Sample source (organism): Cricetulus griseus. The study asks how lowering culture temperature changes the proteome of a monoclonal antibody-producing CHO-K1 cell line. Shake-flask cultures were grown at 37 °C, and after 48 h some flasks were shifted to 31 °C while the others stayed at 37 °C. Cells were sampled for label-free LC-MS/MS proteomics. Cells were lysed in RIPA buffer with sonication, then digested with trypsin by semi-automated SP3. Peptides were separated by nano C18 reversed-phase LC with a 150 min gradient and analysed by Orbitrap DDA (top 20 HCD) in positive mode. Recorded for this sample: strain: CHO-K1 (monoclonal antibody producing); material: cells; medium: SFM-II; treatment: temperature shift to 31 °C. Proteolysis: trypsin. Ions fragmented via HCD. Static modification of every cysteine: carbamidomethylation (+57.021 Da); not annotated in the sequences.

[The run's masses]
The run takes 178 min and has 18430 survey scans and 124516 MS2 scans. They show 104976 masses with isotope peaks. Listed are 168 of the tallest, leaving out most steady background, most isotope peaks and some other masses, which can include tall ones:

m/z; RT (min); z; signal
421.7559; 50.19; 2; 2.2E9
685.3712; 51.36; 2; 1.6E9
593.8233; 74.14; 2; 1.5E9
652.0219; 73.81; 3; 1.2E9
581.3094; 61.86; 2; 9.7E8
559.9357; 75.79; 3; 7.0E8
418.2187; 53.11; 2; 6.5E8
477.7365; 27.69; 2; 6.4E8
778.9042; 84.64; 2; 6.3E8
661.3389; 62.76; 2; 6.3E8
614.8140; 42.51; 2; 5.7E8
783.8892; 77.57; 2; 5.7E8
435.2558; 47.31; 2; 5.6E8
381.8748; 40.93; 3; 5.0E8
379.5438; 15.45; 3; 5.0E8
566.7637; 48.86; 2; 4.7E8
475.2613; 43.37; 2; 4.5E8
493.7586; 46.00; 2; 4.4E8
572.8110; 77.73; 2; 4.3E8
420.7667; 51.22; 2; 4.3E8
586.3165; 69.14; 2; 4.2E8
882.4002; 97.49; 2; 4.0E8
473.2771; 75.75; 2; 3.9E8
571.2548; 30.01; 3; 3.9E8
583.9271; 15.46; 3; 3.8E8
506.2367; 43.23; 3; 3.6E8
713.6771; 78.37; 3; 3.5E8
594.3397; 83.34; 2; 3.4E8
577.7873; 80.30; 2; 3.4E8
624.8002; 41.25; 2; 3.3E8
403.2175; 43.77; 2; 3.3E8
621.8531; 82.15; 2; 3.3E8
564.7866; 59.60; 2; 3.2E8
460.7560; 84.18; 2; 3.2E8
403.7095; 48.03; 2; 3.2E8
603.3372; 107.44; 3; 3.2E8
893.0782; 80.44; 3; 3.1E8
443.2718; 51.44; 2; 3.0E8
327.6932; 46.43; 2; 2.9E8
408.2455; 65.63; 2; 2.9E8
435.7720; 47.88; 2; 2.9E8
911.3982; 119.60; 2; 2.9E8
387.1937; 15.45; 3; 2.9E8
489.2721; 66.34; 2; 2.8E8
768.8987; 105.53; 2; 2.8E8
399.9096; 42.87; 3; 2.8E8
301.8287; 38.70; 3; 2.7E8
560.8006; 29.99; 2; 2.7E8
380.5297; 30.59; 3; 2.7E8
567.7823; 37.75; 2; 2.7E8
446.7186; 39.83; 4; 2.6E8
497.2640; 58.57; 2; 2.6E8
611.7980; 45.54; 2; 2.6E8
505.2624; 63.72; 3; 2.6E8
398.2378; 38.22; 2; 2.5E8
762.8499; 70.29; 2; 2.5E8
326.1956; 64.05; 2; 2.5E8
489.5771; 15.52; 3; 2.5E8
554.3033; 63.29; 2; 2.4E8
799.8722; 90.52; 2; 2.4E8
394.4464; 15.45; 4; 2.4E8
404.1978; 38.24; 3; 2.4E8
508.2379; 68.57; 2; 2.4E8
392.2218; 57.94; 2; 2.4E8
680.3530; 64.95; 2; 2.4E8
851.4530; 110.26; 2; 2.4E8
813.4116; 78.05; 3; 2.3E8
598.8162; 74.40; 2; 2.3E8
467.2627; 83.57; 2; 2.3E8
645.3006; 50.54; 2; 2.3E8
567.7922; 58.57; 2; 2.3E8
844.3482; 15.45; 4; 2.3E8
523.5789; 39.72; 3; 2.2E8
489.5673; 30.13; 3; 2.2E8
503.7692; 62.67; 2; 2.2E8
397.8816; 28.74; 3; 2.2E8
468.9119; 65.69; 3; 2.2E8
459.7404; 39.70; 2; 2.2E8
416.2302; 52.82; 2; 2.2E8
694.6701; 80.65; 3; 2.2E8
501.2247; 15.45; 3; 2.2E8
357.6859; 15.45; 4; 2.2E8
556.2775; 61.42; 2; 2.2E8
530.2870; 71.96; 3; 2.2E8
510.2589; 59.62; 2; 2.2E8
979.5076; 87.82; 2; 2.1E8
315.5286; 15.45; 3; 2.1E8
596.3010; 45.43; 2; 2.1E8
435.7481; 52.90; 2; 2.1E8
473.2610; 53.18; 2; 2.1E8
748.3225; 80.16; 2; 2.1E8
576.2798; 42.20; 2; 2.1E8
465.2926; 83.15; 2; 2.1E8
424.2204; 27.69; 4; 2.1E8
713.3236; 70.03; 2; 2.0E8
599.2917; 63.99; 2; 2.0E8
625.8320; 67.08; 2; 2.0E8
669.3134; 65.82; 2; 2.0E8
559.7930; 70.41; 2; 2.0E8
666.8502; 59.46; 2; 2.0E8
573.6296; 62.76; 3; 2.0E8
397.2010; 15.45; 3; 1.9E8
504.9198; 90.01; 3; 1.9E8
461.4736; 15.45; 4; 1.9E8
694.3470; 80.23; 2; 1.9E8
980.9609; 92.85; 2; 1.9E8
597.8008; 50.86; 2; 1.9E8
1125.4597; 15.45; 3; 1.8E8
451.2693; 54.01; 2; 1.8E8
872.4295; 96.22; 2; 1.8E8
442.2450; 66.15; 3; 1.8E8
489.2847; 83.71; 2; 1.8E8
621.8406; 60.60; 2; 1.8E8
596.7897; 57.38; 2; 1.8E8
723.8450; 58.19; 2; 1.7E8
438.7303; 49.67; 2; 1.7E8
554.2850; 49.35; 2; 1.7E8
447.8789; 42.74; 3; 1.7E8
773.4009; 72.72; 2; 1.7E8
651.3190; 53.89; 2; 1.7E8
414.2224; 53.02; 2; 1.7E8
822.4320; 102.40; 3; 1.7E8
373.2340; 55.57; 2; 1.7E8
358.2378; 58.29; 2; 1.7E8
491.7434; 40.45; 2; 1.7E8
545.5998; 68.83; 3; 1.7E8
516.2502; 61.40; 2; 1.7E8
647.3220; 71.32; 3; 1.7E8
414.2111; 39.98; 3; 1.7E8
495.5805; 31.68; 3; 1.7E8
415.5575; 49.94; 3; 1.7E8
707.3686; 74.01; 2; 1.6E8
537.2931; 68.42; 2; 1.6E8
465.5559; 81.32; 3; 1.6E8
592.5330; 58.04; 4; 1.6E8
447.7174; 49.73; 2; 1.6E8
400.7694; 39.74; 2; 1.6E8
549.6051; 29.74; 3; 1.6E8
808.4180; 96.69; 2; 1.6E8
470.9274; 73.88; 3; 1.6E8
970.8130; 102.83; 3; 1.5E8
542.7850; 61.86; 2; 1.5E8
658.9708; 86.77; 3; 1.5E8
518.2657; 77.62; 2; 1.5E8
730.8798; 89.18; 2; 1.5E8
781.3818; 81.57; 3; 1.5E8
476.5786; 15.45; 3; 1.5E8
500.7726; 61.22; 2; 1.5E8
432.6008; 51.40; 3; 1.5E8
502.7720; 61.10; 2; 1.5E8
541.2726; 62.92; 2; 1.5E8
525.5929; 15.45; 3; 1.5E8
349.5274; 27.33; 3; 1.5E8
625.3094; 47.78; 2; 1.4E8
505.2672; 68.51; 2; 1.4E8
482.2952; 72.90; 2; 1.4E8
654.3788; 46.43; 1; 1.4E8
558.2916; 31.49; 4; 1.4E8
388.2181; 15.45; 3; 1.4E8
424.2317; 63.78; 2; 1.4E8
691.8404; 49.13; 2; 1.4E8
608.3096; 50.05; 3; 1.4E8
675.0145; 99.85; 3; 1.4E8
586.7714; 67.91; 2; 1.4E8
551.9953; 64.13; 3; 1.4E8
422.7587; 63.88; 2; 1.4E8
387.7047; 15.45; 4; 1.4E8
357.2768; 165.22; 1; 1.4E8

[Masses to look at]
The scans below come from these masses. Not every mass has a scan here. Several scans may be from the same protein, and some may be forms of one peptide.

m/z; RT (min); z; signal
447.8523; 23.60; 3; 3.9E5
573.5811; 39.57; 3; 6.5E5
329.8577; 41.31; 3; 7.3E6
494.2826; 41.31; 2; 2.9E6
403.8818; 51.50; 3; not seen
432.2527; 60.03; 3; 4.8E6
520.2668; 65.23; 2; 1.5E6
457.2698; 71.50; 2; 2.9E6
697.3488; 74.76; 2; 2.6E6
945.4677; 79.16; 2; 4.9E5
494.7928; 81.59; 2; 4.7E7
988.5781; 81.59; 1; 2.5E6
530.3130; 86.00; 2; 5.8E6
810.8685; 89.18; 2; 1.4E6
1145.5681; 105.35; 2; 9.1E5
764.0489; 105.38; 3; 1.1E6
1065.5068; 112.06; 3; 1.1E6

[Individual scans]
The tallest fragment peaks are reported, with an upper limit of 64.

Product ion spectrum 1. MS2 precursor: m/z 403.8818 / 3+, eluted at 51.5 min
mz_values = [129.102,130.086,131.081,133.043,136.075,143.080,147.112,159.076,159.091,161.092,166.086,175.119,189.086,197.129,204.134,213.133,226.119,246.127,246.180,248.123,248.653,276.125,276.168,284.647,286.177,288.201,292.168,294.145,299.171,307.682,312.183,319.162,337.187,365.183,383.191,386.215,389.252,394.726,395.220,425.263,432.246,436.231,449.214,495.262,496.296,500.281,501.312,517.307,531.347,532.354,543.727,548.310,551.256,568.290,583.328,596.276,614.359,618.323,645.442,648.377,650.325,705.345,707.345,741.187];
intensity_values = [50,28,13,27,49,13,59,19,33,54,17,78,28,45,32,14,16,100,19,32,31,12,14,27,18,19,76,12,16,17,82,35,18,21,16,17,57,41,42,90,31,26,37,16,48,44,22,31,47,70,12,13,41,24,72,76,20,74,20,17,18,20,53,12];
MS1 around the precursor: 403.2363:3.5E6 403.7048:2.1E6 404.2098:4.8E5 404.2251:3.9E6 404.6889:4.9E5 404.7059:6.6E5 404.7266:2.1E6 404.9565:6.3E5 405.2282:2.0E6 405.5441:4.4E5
Fragment annotation: 136.075 [imm. Y], 175.119 [y1], 276.168 [y2], 299.171 [y5-NH3(2+)], 307.682 [y5(2+)], 389.252 [y3], 449.214 [b3], 500.281 [y4-NH3], 517.307 [y4], 568.290 [a4], 596.276 [b4], 614.359 [y5]
Best match: YREFPQLTR (near certain, 99%)

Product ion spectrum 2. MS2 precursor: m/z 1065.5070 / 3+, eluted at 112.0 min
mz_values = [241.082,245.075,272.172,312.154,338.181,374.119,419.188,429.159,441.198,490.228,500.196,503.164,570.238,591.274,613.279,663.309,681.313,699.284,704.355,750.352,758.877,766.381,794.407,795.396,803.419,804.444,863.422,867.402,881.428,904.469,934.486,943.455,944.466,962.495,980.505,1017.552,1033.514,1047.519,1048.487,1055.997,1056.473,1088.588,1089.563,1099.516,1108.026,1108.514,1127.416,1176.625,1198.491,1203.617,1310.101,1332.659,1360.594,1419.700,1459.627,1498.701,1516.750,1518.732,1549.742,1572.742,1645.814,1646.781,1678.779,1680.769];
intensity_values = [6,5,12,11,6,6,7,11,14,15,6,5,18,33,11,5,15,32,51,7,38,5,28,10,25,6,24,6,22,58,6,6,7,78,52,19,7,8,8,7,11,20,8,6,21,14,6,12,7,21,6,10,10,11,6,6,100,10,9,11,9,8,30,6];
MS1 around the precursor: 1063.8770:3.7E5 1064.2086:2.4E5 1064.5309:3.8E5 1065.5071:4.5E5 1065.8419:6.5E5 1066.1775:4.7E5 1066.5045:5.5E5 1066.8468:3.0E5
Fragment annotation: 245.075 [int. DE], 312.154 [int. PVD], 338.181 [b3], 374.119 [int. DEE], 419.188 [y3], 429.159 [int. PSED], 441.198 [int. PVDE], 490.228 [y4], 500.196 [int. PSEDA], 503.164 [int. DEEE], 570.238 [int. PVDEE], 591.274 [y5], 613.279 [int. PSEDAL], 663.309 [b6-H2O], 681.313 [b6], 699.284 [int. PVDEEE], 704.355 [y6], 750.352 [y14-NH3(2+)], 758.877 [y14(2+)], 766.381 [b14-H2O(2+)], 794.407 [b7], 803.419 [y7], 863.422 [b8-H2O], 881.428 [b8], 904.469 [y8], 943.455 [y17-H2O(2+)], 962.495 [b9-H2O], 980.505 [b9], 1017.552 [y9], 1088.588 [y10], 1099.516 [y20-NH3(2+)], 1108.026 [y20(2+)], 1176.625 [b11], 1203.617 [y11], 1332.659 [y12], 1419.700 [y13], 1516.750 [y14], 1549.742 [b14], 1645.814 [y15], 1678.779 [b15]
Best match: ISHLDDLSVPVDEEEPSEDALTVLTAEDR (near certain, 99%)

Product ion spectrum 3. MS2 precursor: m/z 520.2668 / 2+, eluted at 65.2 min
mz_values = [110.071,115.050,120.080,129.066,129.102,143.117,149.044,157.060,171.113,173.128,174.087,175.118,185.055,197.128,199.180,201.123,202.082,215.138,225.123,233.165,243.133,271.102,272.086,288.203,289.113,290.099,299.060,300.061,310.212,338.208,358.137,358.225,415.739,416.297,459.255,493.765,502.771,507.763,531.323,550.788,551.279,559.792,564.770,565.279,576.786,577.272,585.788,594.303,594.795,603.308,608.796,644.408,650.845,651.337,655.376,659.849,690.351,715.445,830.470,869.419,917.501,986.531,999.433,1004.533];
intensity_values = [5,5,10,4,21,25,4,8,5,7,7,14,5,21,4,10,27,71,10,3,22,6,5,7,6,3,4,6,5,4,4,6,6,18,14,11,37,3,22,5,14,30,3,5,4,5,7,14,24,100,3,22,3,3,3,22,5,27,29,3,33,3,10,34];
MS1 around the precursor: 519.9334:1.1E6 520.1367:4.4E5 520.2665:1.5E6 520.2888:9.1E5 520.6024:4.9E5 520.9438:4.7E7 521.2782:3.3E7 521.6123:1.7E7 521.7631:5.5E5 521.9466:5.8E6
Fragment annotation: nothing assigned
Best match: no reliable match

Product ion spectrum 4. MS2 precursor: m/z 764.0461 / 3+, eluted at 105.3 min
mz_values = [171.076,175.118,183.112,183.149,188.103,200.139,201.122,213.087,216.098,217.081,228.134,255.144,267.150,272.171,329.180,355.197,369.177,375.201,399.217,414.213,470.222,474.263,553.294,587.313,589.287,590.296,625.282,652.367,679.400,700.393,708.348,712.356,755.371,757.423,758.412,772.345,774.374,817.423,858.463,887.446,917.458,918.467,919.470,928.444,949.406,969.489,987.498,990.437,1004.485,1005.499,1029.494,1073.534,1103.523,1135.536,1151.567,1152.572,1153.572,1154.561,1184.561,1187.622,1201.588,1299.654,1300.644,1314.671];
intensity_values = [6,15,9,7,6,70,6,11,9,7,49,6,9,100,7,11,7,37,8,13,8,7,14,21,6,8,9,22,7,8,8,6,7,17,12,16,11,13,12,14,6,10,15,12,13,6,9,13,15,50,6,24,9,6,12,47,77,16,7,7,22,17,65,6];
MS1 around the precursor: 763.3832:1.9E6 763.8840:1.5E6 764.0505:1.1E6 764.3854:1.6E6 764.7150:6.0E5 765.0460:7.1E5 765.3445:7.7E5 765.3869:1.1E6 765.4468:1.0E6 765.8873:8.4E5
Fragment annotation: 175.118 [y1], 213.087 [b2-H2O], 255.144 [y2-NH3], 272.171 [y2], 470.222 [b5-H2O], 587.313 [y5], 589.287 [b6], 700.393 [y6], 757.423 [y7], 858.463 [y8], 969.489 [y9-H2O], 987.498 [y9], 990.437 [b10], 1103.523 [b11], 1187.622 [y11]
Best match: ETGISTGSQELLSETGISLDPR (very likely, 90%)

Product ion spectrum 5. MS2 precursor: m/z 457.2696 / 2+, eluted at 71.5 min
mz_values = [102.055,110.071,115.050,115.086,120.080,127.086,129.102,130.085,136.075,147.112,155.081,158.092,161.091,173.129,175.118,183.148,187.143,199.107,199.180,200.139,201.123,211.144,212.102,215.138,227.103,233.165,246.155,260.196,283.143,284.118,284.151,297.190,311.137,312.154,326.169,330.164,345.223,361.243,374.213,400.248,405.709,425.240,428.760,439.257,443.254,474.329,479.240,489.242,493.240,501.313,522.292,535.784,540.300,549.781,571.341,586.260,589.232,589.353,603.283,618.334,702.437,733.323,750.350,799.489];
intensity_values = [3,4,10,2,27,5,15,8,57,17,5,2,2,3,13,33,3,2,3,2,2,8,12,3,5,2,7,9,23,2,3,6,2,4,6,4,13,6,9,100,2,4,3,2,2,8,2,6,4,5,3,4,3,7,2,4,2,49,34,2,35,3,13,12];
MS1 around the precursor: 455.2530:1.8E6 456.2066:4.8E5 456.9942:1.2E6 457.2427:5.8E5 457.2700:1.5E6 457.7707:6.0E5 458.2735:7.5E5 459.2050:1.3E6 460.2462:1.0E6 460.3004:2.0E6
Fragment annotation: 115.050 [b2], 127.086 [int. GP-CO], 129.102 [y1-H2O], 130.085 [y1-NH3], 147.112 [y1], 155.081 [int. GP], 183.148 [int. PI-CO], 187.143 [int. LT-CO], 211.144 [int. PI], 212.102 [b3], 215.138 [int. LT], 260.196 [y2], 312.154 [int. DLT-H2O], 326.169 [int. PID], 330.164 [int. DLT], 361.243 [y3], 400.248 [y7(2+)], 428.760 [y8(2+)], 439.257 [int. PIDL], 474.329 [y4], 540.300 [int. PIDLT], 571.341 [y5-H2O], 589.353 [y5], 702.437 [y6], 799.489 [y7]
Best match: GGPIDLTLK (near certain, 99%)

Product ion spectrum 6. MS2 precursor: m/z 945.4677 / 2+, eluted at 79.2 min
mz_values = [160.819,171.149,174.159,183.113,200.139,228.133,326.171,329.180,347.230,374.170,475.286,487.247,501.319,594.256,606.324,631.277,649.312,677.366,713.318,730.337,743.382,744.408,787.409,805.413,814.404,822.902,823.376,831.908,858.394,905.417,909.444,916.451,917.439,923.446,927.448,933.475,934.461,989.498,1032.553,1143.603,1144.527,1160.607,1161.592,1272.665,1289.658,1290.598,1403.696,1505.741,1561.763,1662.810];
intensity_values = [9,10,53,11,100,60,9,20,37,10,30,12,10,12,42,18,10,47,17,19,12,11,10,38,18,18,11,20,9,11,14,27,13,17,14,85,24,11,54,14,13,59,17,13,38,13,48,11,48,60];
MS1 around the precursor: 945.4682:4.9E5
Fragment annotation: 200.139 [a2], 228.133 [b2], 329.180 [b3], 347.230 [y3], 475.286 [y4], 487.247 [b5], 606.324 [y5], 677.366 [y6], 713.318 [b7-NH3], 730.337 [b7], 787.409 [y7-H2O], 805.413 [y7], 822.902 [y15-H2O(2+)], 831.908 [y15(2+)], 858.394 [b8], 916.451 [y8-NH3], 933.475 [y8], 1032.553 [y9], 1143.603 [y10-NH3], 1160.607 [y10], 1289.658 [y11], 1403.696 [y12], 1561.763 [y14], 1662.810 [y15]
Best match: NITGTNEQVQQAMQSLK (near certain, 99%)

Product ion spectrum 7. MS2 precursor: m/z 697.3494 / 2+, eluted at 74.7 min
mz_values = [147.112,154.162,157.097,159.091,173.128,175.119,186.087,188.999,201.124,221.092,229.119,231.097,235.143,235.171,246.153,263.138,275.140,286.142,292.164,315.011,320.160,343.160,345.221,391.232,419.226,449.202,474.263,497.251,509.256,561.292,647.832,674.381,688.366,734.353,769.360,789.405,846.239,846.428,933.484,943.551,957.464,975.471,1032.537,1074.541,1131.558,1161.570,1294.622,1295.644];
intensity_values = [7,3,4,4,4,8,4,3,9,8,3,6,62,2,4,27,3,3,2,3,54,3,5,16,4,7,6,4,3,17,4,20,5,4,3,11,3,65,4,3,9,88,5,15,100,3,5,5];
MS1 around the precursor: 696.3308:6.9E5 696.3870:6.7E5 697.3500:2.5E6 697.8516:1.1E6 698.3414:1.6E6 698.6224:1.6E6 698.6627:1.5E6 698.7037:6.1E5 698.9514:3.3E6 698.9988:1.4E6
Fragment annotation: 157.097 [int. GV], 173.128 [int. LS-CO], 175.119 [y1], 201.124 [int. LS], 221.092 [int. YG], 229.119 [int. VE], 235.143 [a2], 246.153 [y2], 263.138 [b2], 292.164 [a3], 320.160 [b3], 343.160 [int. GVEG], 345.221 [y3], 391.232 [a4], 419.226 [b4], 449.202 [int. YGVE], 474.263 [y4], 561.292 [y5], 674.381 [y6], 789.405 [y7], 846.428 [y8], 957.464 [y9-H2O], 975.471 [y9], 1074.541 [y10], 1131.558 [y11], 1294.622 [y12]
Best match: VYGVEGDLSEVAR (near certain, 99%)

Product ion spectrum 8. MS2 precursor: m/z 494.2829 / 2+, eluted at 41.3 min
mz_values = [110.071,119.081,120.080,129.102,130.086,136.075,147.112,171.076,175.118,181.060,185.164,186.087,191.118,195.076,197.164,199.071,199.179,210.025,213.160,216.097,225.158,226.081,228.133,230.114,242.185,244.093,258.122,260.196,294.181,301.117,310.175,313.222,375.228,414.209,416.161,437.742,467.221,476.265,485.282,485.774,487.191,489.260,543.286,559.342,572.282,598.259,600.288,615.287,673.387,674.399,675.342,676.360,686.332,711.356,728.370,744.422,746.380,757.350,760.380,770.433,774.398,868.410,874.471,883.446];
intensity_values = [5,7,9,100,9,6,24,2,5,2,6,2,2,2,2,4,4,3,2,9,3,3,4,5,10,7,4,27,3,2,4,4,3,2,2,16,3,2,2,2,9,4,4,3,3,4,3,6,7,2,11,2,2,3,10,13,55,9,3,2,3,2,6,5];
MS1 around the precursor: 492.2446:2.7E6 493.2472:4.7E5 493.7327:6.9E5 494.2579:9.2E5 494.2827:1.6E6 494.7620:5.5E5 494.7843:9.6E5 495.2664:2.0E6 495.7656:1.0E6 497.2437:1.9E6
Fragment annotation: 129.102 [y1-H2O], 130.086 [y1-NH3], 147.112 [y1], 225.158 [b2-NH3], 242.185 [b2], 260.196 [y2], 313.222 [b3], 437.742 [y7(2+)], 485.282 [p-H2O(2+)], 485.774 [p-NH3(2+)], 487.191 [int. AWND], 489.260 [y4], 675.342 [y5], 728.370 [b6], 746.380 [y6], 874.471 [y7]
Best match: LKAWNDIK (near certain, 99%)

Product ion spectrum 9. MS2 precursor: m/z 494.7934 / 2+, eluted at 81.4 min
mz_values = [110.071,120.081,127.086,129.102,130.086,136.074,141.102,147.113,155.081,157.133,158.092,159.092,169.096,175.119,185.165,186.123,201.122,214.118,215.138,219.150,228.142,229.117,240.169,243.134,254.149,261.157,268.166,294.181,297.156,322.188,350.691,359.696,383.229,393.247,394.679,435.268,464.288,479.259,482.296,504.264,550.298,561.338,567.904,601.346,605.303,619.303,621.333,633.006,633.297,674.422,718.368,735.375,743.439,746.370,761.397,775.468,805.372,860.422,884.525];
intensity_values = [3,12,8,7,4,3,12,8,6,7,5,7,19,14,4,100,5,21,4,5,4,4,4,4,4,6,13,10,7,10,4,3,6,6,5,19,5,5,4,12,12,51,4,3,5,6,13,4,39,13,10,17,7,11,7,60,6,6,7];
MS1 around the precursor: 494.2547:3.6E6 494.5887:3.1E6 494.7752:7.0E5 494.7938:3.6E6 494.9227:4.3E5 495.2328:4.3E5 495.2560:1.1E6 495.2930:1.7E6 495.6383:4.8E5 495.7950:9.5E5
Fragment annotation: 120.081 [imm. F], 129.102 [y1-H2O], 130.086 [y1-NH3], 141.102 [int. PA-CO], 147.113 [y1], 169.096 [int. PA], 186.123 [a2], 201.122 [int. VT], 214.118 [b2], 215.138 [int. TL], 268.166 [int. PAV], 294.181 [y2], 297.156 [b3-H2O], 383.229 [int. TLPA], 393.247 [y3], 464.288 [y4], 561.338 [y5], 674.422 [y6], 775.468 [y7]
Best match: NVTLPAVFK (near certain, 99%)
Looks chimeric with: ARFEELNADLFR, charge 3, m/z 494.26; its peaks: 175.119 [y1], 322.188 [y2], 435.268 [y3], 550.298 [y4], 621.333 [y5], 633.297 [b5], 735.375 [y6], 860.422 [b7]

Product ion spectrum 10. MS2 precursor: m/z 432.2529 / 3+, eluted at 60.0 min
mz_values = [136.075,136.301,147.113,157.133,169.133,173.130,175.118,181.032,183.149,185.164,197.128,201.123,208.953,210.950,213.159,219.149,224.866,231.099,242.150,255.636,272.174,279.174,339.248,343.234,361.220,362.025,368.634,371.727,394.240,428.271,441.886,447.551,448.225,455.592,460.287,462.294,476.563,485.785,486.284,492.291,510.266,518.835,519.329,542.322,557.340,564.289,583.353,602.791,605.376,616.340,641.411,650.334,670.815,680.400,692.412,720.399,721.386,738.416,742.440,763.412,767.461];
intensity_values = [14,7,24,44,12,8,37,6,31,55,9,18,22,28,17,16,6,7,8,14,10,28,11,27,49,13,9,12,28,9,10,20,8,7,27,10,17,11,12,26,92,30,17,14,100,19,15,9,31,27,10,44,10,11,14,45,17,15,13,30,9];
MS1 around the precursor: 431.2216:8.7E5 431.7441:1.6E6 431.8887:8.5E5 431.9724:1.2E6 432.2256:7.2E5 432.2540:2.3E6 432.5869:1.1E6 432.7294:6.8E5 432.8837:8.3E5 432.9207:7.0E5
Fragment annotation: 175.118 [y1], 272.174 [y2], 371.727 [y6(2+)], 394.240 [y10(3+)], 428.271 [y7(2+)], 485.785 [y8(2+)], 486.284 [y8(2+) M+1], 542.322 [y9(2+)], 641.411 [y5], 742.440 [y6]
Best match: GGPIDLTLKQPR (very likely, 90%)

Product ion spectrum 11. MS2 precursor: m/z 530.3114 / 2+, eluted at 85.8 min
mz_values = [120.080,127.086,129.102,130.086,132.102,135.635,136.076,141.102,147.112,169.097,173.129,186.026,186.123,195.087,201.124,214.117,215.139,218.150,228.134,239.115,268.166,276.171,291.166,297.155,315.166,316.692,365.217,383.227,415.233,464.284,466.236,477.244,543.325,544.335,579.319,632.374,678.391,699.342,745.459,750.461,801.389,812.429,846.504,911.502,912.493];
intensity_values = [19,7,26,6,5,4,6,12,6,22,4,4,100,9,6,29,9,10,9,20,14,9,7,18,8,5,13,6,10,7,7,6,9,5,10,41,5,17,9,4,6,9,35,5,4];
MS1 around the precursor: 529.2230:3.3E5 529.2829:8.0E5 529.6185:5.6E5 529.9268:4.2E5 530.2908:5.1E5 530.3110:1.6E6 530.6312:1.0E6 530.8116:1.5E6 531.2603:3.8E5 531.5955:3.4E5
Against scan 9, the neutral mass is about 71.04 Da heavier. The peaks in common include that scan's b2. Moved by the same mass: scan 9's y1 to 218.150 (y2 here), y2 to 365.217 (y3 here), y3 to 464.284 (y4 here), y5 to 632.374 (y6 here), y6 to 745.459 (y7 here).
Fragment annotation: 120.080 [imm. F], 141.102 [int. PA-CO], 169.097 [int. PA], 186.123 [a2], 201.124 [y2-NH3], 214.117 [b2], 215.139 [int. TL], 218.150 [y2], 268.166 [y5(2+)], 276.171 [int. FK], 297.155 [b3-H2O], 315.166 [b3], 316.692 [y6(2+)], 365.217 [y3], 383.227 [int. TLPA], 415.233 [int. PAVF], 464.284 [y4], 543.325 [int. PAVFK], 579.319 [b6-NH3], 632.374 [y6], 745.459 [y7], 846.504 [y8]
Best match: NVTLPAVFKA (near certain, 99%)

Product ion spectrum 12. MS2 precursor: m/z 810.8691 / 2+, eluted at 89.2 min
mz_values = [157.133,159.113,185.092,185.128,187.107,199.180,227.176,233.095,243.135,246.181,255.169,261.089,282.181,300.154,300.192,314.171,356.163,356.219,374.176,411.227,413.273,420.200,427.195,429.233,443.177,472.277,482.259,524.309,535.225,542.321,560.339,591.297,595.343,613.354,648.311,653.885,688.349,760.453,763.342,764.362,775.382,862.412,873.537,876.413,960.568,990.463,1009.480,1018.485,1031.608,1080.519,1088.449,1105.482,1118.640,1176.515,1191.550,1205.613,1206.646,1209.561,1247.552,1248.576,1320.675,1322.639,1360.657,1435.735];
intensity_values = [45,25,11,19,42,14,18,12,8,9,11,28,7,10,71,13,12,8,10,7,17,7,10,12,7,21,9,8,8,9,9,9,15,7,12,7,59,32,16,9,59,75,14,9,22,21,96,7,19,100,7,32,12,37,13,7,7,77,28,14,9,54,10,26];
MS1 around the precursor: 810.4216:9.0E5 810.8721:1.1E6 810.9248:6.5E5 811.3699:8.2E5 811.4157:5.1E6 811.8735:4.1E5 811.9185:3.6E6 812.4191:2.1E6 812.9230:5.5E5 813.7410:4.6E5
Fragment annotation: 233.095 [a2], 261.089 [b2], 356.163 [b3-H2O], 374.176 [b3], 420.200 [y3], 427.195 [b4-H2O], 535.225 [y4], 648.311 [y5], 763.342 [y6], 876.413 [y7], 990.463 [y8], 1088.449 [y9-NH3], 1105.482 [y9], 1176.515 [y10], 1247.552 [y11], 1360.657 [y12]
Best match: EMLAADNLDIDNMR (near certain, 99%)

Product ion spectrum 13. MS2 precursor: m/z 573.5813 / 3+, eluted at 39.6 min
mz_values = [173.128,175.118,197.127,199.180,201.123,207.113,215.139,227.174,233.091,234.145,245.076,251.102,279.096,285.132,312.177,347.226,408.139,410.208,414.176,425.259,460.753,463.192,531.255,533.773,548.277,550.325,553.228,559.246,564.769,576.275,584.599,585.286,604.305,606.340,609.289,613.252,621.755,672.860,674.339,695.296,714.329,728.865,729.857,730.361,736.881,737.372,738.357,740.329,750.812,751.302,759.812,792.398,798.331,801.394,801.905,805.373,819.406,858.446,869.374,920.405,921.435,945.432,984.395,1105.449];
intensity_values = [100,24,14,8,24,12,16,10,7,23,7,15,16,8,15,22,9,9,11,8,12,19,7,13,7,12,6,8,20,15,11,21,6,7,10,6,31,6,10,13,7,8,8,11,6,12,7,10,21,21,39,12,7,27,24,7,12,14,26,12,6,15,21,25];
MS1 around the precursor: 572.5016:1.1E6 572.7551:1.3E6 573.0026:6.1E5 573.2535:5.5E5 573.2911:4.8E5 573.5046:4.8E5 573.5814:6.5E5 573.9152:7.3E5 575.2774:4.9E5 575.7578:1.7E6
Fragment annotation: 173.128 [a2], 175.118 [y1], 201.123 [b2], 312.177 [y2], 414.176 [int. EFH], 425.259 [y3], 553.228 [y9(2+)], 585.286 [y4], 613.252 [y10-NH3(2+)], 621.755 [y10(2+)], 695.296 [y11(2+)], 714.329 [y5], 750.812 [y12-H2O(2+)], 751.302 [y12-NH3(2+)], 759.812 [y12(2+)], 1105.449 [y9]
Best match: SLEFHCGSSECIHR (near certain, 99%)

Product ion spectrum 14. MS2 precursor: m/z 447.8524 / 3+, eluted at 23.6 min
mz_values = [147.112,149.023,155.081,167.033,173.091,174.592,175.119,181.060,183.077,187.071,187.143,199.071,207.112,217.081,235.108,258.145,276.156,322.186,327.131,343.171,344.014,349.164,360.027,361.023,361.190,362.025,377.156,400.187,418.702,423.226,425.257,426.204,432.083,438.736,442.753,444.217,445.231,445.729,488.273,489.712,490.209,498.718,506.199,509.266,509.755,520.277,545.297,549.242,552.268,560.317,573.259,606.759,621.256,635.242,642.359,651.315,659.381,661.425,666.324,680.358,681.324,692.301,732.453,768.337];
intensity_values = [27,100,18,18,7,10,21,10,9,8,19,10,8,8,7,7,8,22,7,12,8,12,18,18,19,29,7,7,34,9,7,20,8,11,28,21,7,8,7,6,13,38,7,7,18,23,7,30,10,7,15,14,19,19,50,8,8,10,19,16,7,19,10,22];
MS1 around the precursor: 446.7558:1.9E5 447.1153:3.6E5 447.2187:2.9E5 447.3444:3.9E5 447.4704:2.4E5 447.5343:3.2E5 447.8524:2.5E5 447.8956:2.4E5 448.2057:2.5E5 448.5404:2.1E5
Fragment annotation: 175.119 [y1], 217.081 [a2], 322.186 [y2], 361.190 [y5(2+)], 418.702 [y6(2+)], 489.712 [y7-H2O(2+)], 490.209 [y7-NH3(2+)], 498.718 [y7(2+)], 549.242 [y8(2+)], 606.759 [y9(2+)]
Best match: EDTCDRNEFR (near certain, 99%)

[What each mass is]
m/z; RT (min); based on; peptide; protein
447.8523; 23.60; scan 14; EDTCDRNEFR; LDLR
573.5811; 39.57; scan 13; SLEFHCGSSECIHR; LDLR
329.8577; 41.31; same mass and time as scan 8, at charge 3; LKAWNDIK; Rpl4
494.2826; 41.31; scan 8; LKAWNDIK; Rpl4
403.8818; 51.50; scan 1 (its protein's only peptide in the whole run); YREFPQLTR; NADH dehydrogenase [ubiquinone] 1 beta subcomplex subunit 2, mitochondrial (G3HGK0) (rests on one peptide)
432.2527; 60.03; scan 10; GGPIDLTLKQPR; Inhibitor of nuclear factor kappa-B kinase subunit alpha (A0A061IBQ6)
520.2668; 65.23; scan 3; not assigned; -
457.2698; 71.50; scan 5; GGPIDLTLK; Inhibitor of nuclear factor kappa-B kinase subunit alpha (A0A061IBQ6)
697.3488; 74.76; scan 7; VYGVEGDLSEVAR; Mvd
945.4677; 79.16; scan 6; NITGTNEQVQQAMQSLK; Pseudouridylate synthase 7 homolog (A0A061IP45)
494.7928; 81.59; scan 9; NVTLPAVFK; Rpl4
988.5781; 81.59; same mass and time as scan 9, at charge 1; NVTLPAVFK; Rpl4
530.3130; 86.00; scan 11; NVTLPAVFKA; Rpl4
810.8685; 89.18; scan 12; EMLAADNLDIDNMR; Pseudouridylate synthase 7 homolog (A0A061IP45)
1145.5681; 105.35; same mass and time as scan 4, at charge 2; ETGISTGSQELLSETGISLDPR; Inhibitor of nuclear factor kappa-B kinase subunit alpha (A0A061IBQ6)
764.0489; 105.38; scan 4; ETGISTGSQELLSETGISLDPR; Inhibitor of nuclear factor kappa-B kinase subunit alpha (A0A061IBQ6)
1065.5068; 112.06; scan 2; ISHLDDLSVPVDEEEPSEDALTVLTAEDR; Pseudouridylate synthase 7 homolog (A0A061IP45)

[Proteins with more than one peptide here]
- Scans 2, 6 and 12: 3 peptides of Pseudouridylate synthase 7 homolog (H671_1g3069, A0A061IP45). These scans cover residues 144-172, 355-371 and 553-566 of its 665 residues.
- Scans 4, 5 and 10: 3 peptides of Inhibitor of nuclear factor kappa-B kinase subunit alpha (H671_3g8863, A0A061IBQ6). These scans cover residues 297-308 and 353-374 of its 1009 residues.
- Scans 8, 9 and 11: 3 peptides of Large ribosomal subunit protein uL4 (Rpl4, A0A9J7FZF7). These scans cover residues 21-30 and 174-181 of its 423 residues.
- Scans 13 and 14: 2 peptides of Low-density lipoprotein receptor (LDLR, P35950). These scans cover residues 24-33 and 200-213 of its 862 residues.